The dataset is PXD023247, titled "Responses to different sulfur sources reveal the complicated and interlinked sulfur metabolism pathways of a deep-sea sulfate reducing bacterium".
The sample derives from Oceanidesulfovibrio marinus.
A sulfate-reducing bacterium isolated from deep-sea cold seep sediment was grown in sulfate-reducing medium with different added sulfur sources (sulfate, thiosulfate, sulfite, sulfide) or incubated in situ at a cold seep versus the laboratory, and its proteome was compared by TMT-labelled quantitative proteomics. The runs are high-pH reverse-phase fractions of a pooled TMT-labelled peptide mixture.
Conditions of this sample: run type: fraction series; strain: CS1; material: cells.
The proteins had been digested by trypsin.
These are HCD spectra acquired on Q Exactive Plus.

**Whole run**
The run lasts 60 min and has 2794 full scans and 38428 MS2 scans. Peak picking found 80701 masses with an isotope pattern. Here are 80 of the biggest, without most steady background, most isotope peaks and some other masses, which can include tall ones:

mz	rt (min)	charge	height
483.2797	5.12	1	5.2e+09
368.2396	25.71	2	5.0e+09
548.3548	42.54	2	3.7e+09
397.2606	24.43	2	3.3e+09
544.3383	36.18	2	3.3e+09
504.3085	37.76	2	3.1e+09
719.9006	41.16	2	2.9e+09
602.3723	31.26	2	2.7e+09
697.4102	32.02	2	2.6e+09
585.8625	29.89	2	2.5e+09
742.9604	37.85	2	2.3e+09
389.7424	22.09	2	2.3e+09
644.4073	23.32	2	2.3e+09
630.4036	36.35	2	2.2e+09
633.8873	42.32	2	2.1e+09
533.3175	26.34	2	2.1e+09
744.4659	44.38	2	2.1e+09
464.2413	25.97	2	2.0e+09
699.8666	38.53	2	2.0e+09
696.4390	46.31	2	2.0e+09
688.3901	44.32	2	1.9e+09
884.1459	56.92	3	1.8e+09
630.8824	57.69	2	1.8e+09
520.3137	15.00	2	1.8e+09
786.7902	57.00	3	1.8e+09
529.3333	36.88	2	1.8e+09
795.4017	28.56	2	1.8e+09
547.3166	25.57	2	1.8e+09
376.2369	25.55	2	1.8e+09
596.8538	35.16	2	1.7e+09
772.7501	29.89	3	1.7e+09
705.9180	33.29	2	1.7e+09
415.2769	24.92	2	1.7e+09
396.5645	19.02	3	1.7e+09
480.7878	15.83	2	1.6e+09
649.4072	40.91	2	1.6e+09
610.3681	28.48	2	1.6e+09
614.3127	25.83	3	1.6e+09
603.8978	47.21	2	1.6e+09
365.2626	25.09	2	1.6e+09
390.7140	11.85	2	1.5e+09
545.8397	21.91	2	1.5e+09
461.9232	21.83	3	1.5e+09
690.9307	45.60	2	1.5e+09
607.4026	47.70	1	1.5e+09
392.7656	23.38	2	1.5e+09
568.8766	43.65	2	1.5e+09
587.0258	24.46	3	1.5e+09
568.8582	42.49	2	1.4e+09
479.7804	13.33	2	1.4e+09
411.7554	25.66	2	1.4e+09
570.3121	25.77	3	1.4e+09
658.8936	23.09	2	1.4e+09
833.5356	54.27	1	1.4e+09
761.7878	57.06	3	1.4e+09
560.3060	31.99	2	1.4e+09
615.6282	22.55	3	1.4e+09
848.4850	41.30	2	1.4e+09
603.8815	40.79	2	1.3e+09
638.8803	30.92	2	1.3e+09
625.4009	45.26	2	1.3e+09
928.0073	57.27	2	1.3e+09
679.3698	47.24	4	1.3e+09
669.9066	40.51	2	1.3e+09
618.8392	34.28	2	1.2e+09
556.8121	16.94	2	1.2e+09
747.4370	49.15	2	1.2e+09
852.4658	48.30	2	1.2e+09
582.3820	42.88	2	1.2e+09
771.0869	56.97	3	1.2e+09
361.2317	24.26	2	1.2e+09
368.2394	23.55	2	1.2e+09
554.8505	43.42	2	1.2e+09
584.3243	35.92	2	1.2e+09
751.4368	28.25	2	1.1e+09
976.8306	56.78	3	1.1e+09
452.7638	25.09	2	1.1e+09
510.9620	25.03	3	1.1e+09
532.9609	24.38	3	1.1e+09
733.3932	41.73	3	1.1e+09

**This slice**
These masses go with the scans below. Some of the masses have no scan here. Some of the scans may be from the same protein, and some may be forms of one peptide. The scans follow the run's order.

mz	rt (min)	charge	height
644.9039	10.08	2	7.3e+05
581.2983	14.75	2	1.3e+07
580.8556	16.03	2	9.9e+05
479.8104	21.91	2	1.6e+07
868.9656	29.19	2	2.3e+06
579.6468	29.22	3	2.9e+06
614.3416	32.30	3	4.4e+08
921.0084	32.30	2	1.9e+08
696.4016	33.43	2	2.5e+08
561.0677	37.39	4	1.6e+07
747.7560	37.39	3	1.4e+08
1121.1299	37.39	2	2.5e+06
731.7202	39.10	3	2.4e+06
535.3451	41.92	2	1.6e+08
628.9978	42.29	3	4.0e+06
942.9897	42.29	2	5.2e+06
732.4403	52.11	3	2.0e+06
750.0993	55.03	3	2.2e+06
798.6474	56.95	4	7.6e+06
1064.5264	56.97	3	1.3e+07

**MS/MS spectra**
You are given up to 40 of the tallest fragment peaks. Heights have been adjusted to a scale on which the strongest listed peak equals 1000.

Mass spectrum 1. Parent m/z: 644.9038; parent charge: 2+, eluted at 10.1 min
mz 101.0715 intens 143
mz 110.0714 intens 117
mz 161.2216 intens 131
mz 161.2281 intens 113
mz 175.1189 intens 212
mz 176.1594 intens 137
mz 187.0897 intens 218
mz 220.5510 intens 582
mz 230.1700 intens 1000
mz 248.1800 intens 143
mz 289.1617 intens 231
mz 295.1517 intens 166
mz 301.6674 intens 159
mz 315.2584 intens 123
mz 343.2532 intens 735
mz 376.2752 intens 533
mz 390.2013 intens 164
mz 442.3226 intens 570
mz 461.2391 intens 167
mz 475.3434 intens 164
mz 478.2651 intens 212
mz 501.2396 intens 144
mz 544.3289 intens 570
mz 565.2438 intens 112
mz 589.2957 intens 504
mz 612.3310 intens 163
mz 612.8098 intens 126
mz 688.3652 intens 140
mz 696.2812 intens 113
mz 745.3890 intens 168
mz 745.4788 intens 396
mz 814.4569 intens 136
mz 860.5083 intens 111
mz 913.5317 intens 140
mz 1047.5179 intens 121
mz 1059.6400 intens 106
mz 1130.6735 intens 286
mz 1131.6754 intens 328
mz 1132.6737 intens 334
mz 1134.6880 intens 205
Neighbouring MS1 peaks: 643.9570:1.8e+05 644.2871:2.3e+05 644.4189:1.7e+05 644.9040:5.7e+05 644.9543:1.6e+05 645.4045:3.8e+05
Candidates, best first:
1. [TMT6plex]-KADAAQVK[TMT6plex] (20%)
2. K[TMT6plex]ADAAQVK[TMT6plex] (20%)
The peaks do not settle the modification site.
Explained peaks for the leading candidate:
imm Q: 101.0715
intact tag: 230.1700
y1+: 376.2752
y2+: 475.3434
b3+: 544.3289
y5+: 745.4788
b6+: 814.4569
y6+: 860.5083
b7+: 913.5317

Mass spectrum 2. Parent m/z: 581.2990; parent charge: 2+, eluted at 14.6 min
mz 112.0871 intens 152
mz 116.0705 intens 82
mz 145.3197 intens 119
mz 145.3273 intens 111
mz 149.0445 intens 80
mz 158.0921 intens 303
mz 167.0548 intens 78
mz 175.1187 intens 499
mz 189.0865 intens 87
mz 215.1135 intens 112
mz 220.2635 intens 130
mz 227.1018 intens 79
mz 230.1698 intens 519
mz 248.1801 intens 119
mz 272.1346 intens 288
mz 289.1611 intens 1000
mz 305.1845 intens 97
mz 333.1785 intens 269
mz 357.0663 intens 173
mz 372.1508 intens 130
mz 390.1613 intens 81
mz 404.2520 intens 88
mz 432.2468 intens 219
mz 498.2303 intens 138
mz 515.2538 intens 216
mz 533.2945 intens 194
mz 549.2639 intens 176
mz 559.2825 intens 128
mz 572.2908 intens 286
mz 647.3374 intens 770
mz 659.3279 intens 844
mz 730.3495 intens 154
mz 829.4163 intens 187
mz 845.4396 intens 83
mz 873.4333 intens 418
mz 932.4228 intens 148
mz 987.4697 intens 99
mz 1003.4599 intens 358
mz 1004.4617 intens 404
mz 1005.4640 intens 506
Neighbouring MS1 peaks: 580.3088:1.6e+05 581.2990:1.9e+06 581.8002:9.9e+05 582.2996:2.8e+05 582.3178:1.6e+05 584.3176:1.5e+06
Candidates, best first:
1. [TMT6plex]-CVTNPEGGR (99%)
Explained peaks:
imm R-NH3: 112.0871
y1-NH3+: 158.0921
y1+: 175.1187
y2-NH3+: 215.1135
internal-PE: 227.1018
intact tag: 230.1698
y3-NH3+: 272.1346
y3+: 289.1611
a1+: 305.1845
b1+: 333.1785
a2+: 404.2520
b2+: 432.2468
y5-NH3+: 498.2303
y5+: 515.2538
b3+: 533.2945
precursor-H2O++: 572.2908
b4+: 647.3374
y7+: 730.3495
y8+: 829.4163
a6+: 845.4396
b6+: 873.4333
b8+: 987.4697

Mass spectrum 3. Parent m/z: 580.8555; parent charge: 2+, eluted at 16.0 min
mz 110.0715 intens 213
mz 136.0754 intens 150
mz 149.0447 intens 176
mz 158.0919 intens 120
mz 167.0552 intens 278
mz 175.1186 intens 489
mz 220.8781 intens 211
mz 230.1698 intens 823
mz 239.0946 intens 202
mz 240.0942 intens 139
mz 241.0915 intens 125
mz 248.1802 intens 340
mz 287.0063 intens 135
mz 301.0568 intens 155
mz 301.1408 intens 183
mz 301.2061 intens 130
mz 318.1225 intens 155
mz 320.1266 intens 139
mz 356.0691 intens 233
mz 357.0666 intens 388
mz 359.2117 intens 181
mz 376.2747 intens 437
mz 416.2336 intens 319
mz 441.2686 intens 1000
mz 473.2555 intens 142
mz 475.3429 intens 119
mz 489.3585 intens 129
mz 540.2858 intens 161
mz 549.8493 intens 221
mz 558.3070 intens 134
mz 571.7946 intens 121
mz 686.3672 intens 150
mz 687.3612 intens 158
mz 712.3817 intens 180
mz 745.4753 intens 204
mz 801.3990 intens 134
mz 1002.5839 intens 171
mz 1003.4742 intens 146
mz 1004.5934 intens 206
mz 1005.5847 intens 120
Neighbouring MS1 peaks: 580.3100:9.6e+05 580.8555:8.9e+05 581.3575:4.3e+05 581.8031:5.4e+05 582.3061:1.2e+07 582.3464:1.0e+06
Candidates, best first:
1. [TMT6plex]-ADAAQVK[TMT6plex] (99%)
Explained peaks:
intact tag: 230.1698
b1+: 301.2061
y1+: 376.2747
b2+: 416.2336
y2+: 475.3429
b4+: 558.3070
b5+: 686.3672
y5+: 745.4753

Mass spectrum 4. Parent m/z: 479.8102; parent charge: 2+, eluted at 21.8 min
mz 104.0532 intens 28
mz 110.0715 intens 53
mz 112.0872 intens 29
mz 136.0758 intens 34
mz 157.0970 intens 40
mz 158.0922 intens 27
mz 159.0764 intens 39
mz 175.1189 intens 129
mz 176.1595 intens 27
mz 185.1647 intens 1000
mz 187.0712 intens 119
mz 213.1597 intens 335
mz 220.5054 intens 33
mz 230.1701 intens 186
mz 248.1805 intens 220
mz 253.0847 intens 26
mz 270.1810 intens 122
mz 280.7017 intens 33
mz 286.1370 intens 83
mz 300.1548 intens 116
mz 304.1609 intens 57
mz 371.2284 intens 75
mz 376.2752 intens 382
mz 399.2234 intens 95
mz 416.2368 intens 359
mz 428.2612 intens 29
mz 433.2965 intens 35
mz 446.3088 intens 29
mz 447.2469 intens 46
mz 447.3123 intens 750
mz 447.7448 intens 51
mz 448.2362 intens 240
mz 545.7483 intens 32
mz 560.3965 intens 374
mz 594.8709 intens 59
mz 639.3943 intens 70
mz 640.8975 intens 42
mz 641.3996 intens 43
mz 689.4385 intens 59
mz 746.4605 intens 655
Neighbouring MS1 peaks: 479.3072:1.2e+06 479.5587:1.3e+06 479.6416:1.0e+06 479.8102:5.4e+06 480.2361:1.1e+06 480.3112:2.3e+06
Candidates, best first:
1. LVGEIAK[TMT6plex] (98%)
Explained peaks:
internal-VG: 157.0970
internal-GE-CO: 159.0764
a2+: 185.1647
internal-GE: 187.0712
b2+: 213.1597
intact tag: 230.1701
b3+: 270.1810
internal-VGE: 286.1370
internal-GEI: 300.1548
a4+: 371.2284
y1+: 376.2752
b4+: 399.2234
y2+: 447.3123
y3+: 560.3965
y4+: 689.4385
y5+: 746.4605

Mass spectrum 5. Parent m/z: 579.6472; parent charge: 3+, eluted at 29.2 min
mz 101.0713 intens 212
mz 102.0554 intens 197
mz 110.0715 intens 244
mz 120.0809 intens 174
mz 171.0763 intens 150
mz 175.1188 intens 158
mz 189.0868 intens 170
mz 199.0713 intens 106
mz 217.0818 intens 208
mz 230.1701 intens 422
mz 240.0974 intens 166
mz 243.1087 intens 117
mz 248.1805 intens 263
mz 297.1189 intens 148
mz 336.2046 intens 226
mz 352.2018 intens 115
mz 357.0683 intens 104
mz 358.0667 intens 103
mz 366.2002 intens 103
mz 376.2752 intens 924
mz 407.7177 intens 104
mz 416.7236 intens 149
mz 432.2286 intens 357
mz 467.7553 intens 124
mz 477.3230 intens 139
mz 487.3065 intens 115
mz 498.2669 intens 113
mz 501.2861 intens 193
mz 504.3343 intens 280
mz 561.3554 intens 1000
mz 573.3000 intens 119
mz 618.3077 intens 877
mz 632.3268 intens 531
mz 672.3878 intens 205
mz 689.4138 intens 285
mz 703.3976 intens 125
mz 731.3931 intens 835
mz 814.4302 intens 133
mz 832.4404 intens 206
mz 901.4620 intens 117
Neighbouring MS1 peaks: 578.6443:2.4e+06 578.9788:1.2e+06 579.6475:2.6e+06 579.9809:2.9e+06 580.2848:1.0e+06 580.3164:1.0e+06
Candidates, best first:
1. [TMT6plex]-SDWITSEQGQK[TMT6plex] (99%)
Explained peaks:
imm Q: 101.0713
imm E: 102.0554
internal-TS-H2O: 171.0763
internal-TS: 189.0868
internal-SE-H2O: 199.0713
internal-SE: 217.0818
intact tag: 230.1701
y1+: 376.2752
b2+: 432.2286
y2-NH3+: 487.3065
y2+: 504.3343
y3+: 561.3554
b3+: 618.3077
y4-NH3+: 672.3878
y4+: 689.4138
a4+: 703.3976
b4+: 731.3931
b5-H2O+: 814.4302
b5+: 832.4404
b6-H2O+: 901.4620

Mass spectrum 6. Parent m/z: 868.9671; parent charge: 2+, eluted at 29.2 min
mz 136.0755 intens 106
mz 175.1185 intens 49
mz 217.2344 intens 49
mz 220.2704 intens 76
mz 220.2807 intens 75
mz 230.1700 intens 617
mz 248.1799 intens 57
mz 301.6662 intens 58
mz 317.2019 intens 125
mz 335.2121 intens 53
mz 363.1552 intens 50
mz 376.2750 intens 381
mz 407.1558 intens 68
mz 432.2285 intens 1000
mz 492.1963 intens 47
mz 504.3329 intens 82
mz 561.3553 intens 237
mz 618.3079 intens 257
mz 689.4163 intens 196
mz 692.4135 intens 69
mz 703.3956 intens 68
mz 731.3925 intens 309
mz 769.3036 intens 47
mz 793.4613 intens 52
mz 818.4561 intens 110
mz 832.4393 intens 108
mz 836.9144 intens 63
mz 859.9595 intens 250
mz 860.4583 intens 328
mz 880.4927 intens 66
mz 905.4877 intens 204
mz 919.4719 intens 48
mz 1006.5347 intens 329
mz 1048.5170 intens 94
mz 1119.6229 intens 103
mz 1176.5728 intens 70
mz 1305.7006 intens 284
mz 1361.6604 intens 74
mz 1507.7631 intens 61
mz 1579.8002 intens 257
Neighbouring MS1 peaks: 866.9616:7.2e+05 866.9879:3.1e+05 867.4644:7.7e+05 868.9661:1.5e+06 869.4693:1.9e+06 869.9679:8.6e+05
Same neutral mass as scan 5, at another charge and at about the same time. Shared peaks include scan 5's b2+, b3+, b4+, b5+, y1+, y2+, y3+ and y4+.
Candidates, best first:
1. [TMT6plex]-SDWITSEQGQK[TMT6plex] (99%)
Explained peaks:
intact tag: 230.1700
b1+: 317.2019
y1+: 376.2750
b2+: 432.2285
y2+: 504.3329
y3+: 561.3553
b3+: 618.3079
y4+: 689.4163
a4+: 703.3956
b4+: 731.3925
y5+: 818.4561
b5+: 832.4393
precursor-H2O++: 859.9595
precursor-NH3++: 860.4583
y6+: 905.4877
b6+: 919.4719
y7+: 1006.5347
b7+: 1048.5170
y8+: 1119.6229
b8+: 1176.5728
y9+: 1305.7006
b10+: 1361.6604

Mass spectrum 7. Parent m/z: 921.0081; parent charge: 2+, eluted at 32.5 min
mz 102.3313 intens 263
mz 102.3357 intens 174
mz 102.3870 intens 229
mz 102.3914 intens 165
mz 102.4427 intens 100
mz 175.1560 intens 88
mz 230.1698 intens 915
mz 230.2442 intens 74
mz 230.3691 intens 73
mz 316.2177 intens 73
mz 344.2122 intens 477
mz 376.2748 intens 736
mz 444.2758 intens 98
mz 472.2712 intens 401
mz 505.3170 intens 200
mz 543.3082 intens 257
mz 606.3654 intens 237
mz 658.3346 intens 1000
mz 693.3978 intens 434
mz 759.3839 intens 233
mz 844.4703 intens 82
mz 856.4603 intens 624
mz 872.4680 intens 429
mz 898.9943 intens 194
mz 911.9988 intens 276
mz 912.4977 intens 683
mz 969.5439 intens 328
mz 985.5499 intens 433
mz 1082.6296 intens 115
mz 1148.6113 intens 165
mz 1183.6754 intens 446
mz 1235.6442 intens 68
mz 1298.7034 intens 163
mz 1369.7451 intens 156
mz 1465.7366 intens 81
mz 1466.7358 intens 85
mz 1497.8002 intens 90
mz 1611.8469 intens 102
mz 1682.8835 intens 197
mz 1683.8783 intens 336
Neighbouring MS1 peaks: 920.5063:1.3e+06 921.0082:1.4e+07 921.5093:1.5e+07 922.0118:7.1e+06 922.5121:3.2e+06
Candidates, best first:
1. [TMT6plex]-NQADTLIYSTEK[TMT6plex] (99%)
Explained peaks:
intact tag: 230.1698
a1+: 316.2177
b1+: 344.2122
y1+: 376.2748
a2+: 444.2758
b2+: 472.2712
y2+: 505.3170
b3+: 543.3082
y3+: 606.3654
b4+: 658.3346
y4+: 693.3978
b5+: 759.3839
a6+: 844.4703
y5+: 856.4603
b6+: 872.4680
precursor-H2O++: 911.9988
precursor-NH3++: 912.4977
y6+: 969.5439
b7+: 985.5499
y7+: 1082.6296
b8+: 1148.6113
y8+: 1183.6754
b9+: 1235.6442
y9+: 1298.7034
y10+: 1369.7451
b11+: 1465.7366
b11+ 13C: 1466.7358
y11+: 1497.8002

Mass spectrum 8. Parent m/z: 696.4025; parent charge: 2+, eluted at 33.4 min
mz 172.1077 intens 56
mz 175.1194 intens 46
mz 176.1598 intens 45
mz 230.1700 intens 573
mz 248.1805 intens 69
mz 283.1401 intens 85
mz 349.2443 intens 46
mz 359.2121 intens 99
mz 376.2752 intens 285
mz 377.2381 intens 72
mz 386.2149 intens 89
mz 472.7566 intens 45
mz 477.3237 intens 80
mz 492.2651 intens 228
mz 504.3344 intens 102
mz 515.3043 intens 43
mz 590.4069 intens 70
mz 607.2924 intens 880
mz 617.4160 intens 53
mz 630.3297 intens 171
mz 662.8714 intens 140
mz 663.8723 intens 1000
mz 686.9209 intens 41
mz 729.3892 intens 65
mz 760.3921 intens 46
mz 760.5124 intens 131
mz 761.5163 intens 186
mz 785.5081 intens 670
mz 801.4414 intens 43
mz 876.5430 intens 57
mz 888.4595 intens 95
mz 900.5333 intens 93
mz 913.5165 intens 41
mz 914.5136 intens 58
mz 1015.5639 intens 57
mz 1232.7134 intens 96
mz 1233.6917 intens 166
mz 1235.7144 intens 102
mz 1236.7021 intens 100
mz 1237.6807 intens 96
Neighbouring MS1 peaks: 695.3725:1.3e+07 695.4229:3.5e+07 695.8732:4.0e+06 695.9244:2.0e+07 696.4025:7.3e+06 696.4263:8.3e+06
Candidates, best first:
1. [TMT6plex]-FDDPALQK[TMT6plex] (99%)
Explained peaks:
intact tag: 230.1700
a1+: 349.2443
y1+: 376.2752
b1+: 377.2381
b2+: 492.2651
y2+: 504.3344
b3+: 607.2924
y3+: 617.4160
y5+: 785.5081
b6+: 888.4595
y6+: 900.5333
y7+: 1015.5639
Further peaks fit a co-eluting peptide: [TMT6plex]-EGVDGIITK[TMT6plex] [z=2] - y2+ 477.3237, b3+ 515.3043, y3+ 590.4069, b4+ 630.3297, y5+ 760.5124, b7+ 913.5165

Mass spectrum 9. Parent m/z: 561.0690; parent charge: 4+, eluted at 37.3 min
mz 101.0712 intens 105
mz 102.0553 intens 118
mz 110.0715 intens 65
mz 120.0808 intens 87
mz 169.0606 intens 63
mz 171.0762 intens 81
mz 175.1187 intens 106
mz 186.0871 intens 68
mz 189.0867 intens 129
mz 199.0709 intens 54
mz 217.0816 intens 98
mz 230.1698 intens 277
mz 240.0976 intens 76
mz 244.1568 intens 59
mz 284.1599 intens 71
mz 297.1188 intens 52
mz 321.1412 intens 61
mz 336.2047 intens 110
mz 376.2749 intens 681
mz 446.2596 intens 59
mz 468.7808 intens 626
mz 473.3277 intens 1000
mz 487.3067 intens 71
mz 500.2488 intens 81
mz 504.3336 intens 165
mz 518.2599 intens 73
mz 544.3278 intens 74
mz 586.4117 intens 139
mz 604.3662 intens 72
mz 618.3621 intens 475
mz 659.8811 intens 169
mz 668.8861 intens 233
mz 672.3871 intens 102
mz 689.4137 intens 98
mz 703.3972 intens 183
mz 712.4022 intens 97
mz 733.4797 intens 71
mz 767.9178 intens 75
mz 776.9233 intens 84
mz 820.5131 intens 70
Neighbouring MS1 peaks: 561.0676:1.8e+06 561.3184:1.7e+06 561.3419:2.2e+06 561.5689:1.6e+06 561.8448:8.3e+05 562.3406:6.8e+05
Against scan 5, this peptide measures about 504.33 Da heavier. Shared peaks include scan 5's y1+, y2+ and y4+.
Candidates, best first:
1. [TMT6plex]-K[TMT6plex]FSDWITSEQGQK[TMT6plex] (99%)
Explained peaks:
imm Q: 101.0712
imm E: 102.0553
imm F: 120.0808
internal-TS-H2O: 171.0762
internal-QG: 186.0871
internal-TS: 189.0867
internal-SE-H2O: 199.0709
internal-SE: 217.0816
intact tag: 230.1698
y2-NH3++: 244.1568
y1+: 376.2749
b4++: 468.7808
y2-NH3+: 487.3067
y2+: 504.3336
y3-NH3+: 544.3278
b6++: 618.3621
b7-H2O++: 659.8811
b7++: 668.8861
y4-NH3+: 672.3871
y4+: 689.4137
b8-H2O++: 703.3972
b8++: 712.4022
b9-H2O++: 767.9178
b9++: 776.9233

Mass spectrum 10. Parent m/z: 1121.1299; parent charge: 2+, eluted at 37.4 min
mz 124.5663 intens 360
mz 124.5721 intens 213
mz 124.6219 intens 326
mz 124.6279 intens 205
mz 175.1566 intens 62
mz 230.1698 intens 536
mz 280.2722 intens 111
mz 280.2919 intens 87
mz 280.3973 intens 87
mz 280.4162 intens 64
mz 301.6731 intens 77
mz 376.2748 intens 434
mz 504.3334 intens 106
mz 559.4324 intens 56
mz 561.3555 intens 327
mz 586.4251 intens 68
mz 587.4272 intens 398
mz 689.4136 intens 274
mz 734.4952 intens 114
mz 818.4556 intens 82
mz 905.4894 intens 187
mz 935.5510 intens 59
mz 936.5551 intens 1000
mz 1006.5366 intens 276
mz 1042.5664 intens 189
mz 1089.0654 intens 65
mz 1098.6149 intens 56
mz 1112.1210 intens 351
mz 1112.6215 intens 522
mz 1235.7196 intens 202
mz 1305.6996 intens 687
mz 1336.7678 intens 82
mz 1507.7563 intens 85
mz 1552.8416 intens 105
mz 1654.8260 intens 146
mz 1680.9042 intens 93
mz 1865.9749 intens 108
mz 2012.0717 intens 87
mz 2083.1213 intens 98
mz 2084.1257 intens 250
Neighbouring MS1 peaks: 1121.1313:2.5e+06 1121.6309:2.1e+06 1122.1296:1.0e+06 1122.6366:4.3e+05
Same neutral mass as scan 9, at another charge and at about the same time. Shared peaks include that scan's y1+, y2+ and y4+.
Candidates, best first:
1. [TMT6plex]-K[TMT6plex]FSDWITSEQGQK[TMT6plex] (99%)
Explained peaks:
intact tag: 230.1698
y1+: 376.2748
y2+: 504.3334
a1+: 559.4324
y3+: 561.3555
b1+: 587.4272
y4+: 689.4136
b2+: 734.4952
y5+: 818.4556
y6+: 905.4894
b4+: 936.5551
y7+: 1006.5366
precursor-H2O++: 1112.1210
precursor-NH3++: 1112.6215
b6+: 1235.7196
y9+: 1305.6996
b7+: 1336.7678
y11+: 1507.7563
b9+: 1552.8416
y12+: 1654.8260
b10+: 1680.9042
b12+: 1865.9749

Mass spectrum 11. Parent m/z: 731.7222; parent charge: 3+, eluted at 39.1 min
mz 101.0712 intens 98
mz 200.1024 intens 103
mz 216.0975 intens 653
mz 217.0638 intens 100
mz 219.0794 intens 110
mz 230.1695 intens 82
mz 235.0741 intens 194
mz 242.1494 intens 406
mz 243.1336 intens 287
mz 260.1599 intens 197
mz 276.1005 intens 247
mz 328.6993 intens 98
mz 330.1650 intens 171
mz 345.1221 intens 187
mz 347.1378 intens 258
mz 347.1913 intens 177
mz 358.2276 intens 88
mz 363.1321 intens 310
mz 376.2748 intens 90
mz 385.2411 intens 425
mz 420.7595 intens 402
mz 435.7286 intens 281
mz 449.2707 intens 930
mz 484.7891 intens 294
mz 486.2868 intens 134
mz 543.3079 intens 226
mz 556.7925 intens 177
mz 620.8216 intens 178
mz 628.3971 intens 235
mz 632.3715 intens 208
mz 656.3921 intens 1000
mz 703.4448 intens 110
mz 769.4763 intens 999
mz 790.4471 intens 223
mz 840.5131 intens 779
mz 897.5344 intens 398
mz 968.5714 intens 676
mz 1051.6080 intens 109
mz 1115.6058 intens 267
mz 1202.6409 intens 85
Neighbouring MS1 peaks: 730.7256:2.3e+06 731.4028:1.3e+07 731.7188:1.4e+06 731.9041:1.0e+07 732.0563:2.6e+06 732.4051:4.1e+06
Candidates, best first:
1. [TMT6plex]-SVTTHDLEQYPWMK[TMT6plex] (55%)
Explained peaks:
imm Q: 101.0712
intact tag: 230.1695
y1+: 376.2748
b6++: 435.7286
b8++: 556.7925
b9++: 620.8216
y4+: 790.4471

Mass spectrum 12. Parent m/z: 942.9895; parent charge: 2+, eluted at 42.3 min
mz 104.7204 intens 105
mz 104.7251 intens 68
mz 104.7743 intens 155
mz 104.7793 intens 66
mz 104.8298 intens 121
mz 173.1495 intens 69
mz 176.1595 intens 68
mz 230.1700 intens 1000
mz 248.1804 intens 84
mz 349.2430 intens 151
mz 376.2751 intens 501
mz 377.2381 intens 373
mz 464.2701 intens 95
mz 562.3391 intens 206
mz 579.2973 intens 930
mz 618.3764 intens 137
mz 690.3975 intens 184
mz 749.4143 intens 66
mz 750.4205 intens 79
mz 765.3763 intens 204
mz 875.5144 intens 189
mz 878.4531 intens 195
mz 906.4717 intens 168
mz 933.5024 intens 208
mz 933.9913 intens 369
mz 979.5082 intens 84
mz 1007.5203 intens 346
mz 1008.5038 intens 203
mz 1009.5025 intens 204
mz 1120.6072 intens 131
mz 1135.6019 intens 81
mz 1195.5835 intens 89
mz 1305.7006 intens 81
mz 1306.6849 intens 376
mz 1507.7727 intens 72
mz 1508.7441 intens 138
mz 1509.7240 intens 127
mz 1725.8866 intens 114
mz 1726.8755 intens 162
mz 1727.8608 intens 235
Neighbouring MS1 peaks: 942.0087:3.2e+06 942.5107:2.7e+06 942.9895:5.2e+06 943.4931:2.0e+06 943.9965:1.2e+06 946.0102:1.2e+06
Candidates, best first:
1. [TMT6plex]-FSDWITSEQGQ[Deamidated]K[TMT6plex] (98%)
Explained peaks:
intact tag: 230.1700
a1+: 349.2430
y1+: 376.2751
b1+: 377.2381
b2+: 464.2701
y3+: 562.3391
b3+: 579.2973
y4+: 690.3975
b4+: 765.3763
b5+: 878.4531
y6+: 906.4717
precursor-H2O++: 933.9913
b6+: 979.5082
y7+: 1007.5203
y8+: 1120.6072
b8+: 1195.5835
y9+: 1306.6849
y11+: 1508.7441

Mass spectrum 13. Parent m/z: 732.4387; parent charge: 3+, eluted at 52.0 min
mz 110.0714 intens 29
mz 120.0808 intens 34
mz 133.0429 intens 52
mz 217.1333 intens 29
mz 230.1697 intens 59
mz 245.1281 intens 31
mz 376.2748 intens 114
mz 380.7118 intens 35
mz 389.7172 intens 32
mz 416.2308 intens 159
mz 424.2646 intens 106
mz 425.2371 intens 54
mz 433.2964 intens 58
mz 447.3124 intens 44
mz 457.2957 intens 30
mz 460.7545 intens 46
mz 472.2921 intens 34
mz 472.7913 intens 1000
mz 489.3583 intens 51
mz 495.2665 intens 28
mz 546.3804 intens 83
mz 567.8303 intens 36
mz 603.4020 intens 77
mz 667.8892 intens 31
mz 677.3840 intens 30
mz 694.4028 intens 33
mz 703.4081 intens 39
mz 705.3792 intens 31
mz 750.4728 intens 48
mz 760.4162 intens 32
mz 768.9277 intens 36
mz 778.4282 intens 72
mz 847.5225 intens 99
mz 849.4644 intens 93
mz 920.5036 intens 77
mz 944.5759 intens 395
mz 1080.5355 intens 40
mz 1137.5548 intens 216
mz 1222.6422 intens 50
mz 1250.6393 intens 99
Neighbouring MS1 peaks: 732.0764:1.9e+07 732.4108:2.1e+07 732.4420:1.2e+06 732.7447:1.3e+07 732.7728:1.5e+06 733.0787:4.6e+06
Candidates, best first:
1. [TMT6plex]-K[TMT6plex]YSPAEISAMILGK[TMT6plex] (90%)
Explained peaks:
intact tag: 230.1697
y1+: 376.2748
y2+: 433.2964
y3+: 546.3804
b6++: 567.8303
b8++: 667.8892
b9-H2O++: 694.4028
b9++: 703.4081
b10-NH3++: 760.4162
b10++: 768.9277
Further peaks fit a co-eluting peptide: [TMT6plex]-LNYGTAAC[Carbamidomethyl]GIPPFNLK[TMT6plex] [z=3] - b2+ 457.2957, y2+ 489.3583, y3+ 603.4020, b4+ 677.3840, y4+ 750.4728, b5+ 778.4282, y5+ 847.5225, b6+ 849.4644, b7+ 920.5036, y6+ 944.5759, b8+ 1080.5355, b9+ 1137.5548, b10+ 1250.6393

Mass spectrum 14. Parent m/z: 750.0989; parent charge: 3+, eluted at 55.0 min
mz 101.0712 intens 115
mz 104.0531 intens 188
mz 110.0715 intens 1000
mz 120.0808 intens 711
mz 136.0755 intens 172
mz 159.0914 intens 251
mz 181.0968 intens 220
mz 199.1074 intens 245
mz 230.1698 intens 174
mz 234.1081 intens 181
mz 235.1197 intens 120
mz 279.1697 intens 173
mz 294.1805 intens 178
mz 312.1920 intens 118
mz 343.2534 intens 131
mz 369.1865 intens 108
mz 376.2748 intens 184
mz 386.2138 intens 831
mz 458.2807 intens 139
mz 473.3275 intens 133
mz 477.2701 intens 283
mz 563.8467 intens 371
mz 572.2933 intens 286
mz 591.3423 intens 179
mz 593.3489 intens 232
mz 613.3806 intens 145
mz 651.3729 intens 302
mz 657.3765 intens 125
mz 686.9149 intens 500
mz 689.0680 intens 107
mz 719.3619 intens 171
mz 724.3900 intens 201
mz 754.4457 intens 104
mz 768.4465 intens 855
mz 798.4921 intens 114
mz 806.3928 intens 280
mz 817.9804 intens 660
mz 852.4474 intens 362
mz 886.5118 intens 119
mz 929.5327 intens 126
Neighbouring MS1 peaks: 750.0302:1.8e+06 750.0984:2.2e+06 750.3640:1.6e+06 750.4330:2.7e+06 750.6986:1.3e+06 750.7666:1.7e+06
Candidates, best first:
1. [TMT6plex]-IDK[TMT6plex]PVDVFYVHPTIF (99%)
Explained peaks:
imm H: 110.0715
imm F: 120.0808
imm Y: 136.0755
internal-PT-H2O: 181.0968
internal-PT: 199.1074
intact tag: 230.1698
internal-HP: 235.1197
y2+: 279.1697
internal-PTI-H2O: 294.1805
internal-PTI: 312.1920
b1+: 343.2534
b2+: 458.2807
y4+: 477.2701
b6++: 563.8467
b7++: 613.3806
b8++: 686.9149
b9++: 768.4465
b10++: 817.9804
b11++: 886.5118

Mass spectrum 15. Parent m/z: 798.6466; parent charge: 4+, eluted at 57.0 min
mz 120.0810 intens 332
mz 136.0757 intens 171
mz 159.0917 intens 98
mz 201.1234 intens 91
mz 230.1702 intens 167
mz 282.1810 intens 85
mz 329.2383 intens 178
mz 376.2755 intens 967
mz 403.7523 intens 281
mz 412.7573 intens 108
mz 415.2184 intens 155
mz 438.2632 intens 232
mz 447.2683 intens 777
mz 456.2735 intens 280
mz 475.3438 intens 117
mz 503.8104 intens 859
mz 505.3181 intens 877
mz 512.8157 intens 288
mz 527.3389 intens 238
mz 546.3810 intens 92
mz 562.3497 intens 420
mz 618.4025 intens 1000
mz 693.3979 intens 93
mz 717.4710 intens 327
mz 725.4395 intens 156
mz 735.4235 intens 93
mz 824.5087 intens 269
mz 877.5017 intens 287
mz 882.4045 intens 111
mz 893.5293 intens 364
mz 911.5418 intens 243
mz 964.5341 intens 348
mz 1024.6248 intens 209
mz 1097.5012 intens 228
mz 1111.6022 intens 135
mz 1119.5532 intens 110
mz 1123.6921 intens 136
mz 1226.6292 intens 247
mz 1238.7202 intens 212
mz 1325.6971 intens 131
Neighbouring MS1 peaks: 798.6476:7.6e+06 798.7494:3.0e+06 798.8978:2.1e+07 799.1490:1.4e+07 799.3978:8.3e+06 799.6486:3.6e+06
Candidates, best first:
1. [TMT6plex]-SDAESYLGETVTEAVITVPAYFNDSQR (60%)
Explained peaks:
imm F: 120.0810
imm Y: 136.0757
intact tag: 230.1702
b6+: 882.4045
y9+: 1097.5012

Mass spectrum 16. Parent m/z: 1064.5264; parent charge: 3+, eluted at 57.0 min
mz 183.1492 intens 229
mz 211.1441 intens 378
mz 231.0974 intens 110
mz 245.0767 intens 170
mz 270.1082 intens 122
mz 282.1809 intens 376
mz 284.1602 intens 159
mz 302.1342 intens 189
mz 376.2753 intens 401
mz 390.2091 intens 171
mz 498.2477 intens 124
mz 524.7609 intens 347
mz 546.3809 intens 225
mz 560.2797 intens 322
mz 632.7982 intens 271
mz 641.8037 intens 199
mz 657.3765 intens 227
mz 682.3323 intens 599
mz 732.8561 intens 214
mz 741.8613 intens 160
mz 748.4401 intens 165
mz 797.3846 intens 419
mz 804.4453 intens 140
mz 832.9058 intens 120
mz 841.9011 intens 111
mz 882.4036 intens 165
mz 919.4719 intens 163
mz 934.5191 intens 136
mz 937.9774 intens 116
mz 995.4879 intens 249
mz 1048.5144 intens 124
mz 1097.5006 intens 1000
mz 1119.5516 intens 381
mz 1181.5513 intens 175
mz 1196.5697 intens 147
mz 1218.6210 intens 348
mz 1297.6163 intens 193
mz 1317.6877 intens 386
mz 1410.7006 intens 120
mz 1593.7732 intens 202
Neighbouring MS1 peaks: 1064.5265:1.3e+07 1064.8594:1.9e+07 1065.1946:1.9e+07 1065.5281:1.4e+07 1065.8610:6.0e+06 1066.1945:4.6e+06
Candidates, best first:
1. [TMT6plex]-SDAESYLGETVTEAVITVPAYFNDSQR (90%)
Explained peaks:
internal-TEA: 302.1342
y3+: 390.2091
b6+: 882.4036
b7+: 995.4879
y9+: 1097.5006
b9+: 1181.5513
y10+: 1196.5697
y11+: 1297.6163
y12+: 1410.7006

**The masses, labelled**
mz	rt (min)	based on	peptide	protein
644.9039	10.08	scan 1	[TMT6plex]-KADAAQVK[TMT6plex] (only a guess)	dnaK, if the peptide is right
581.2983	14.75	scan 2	[TMT6plex]-CVTNPEGGR	dnaK
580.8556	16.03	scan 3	[TMT6plex]-ADAAQVK[TMT6plex]	dnaK
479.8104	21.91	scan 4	LVGEIAK[TMT6plex]	dnaK
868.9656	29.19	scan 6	[TMT6plex]-SDWITSEQGQK[TMT6plex]	Tungsten ABC transporter substrate-binding protein (A0A6P1ZKL6)
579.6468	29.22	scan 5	[TMT6plex]-SDWITSEQGQK[TMT6plex]	Tungsten ABC transporter substrate-binding protein (A0A6P1ZKL6)
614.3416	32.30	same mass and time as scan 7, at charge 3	[TMT6plex]-NQADTLIYSTEK[TMT6plex]	dnaK
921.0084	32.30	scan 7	[TMT6plex]-NQADTLIYSTEK[TMT6plex]	dnaK
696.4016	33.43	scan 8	[TMT6plex]-FDDPALQK[TMT6plex]	DUF3089 domain-containing protein (A0ABX6NFK3)
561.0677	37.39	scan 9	[TMT6plex]-K[TMT6plex]FSDWITSEQGQK[TMT6plex]	Tungsten ABC transporter substrate-binding protein (A0A6P1ZKL6)
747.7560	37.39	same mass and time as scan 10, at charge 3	[TMT6plex]-K[TMT6plex]FSDWITSEQGQK[TMT6plex]	Tungsten ABC transporter substrate-binding protein (A0A6P1ZKL6)
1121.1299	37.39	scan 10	[TMT6plex]-K[TMT6plex]FSDWITSEQGQK[TMT6plex]	Tungsten ABC transporter substrate-binding protein (A0A6P1ZKL6)
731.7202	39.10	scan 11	[TMT6plex]-SVTTHDLEQYPWMK[TMT6plex] (uncertain)	DUF3089 domain-containing protein (A0ABX6NFK3), if the peptide is right
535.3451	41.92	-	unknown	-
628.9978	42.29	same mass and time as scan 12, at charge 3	[TMT6plex]-FSDWITSEQGQ[Deamidated]K[TMT6plex]	Tungsten ABC transporter substrate-binding protein (A0A6P1ZKL6)
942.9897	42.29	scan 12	[TMT6plex]-FSDWITSEQGQ[Deamidated]K[TMT6plex]	Tungsten ABC transporter substrate-binding protein (A0A6P1ZKL6)
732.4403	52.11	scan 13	[TMT6plex]-K[TMT6plex]YSPAEISAMILGK[TMT6plex]	dnaK
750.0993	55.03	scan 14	[TMT6plex]-IDK[TMT6plex]PVDVFYVHPTIF	DUF3089 domain-containing protein (A0ABX6NFK3)
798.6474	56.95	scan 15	[TMT6plex]-SDAESYLGETVTEAVITVPAYFNDSQR (uncertain)	dnaK, if the peptide is right
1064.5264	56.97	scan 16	[TMT6plex]-SDAESYLGETVTEAVITVPAYFNDSQR	dnaK

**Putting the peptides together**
- Scans 2, 3, 4, 7, 13 and 16: 6 peptides of Chaperone protein DnaK (dnaK, A0A6P1ZEN0). These scans cover residues 26-34, 48-54, 76-82, 108-121, 124-150 and 531-542 of its 638 residues. Scans 1 and 15 may belong here too.
- Scans 5, 6, 9, 10 and 12: 3 peptides of Tungsten ABC transporter substrate-binding protein (DQK91_04890, A0A6P1ZKL6). These scans cover residues 244-256 of its 274 residues.
- Scans 8 and 14: 2 peptides of DUF3089 domain-containing protein (E8L03_10745, A0ABX6NFK3). These scans cover residues 21-35 and 145-152 of its 315 residues. Scan 11 may belong here too.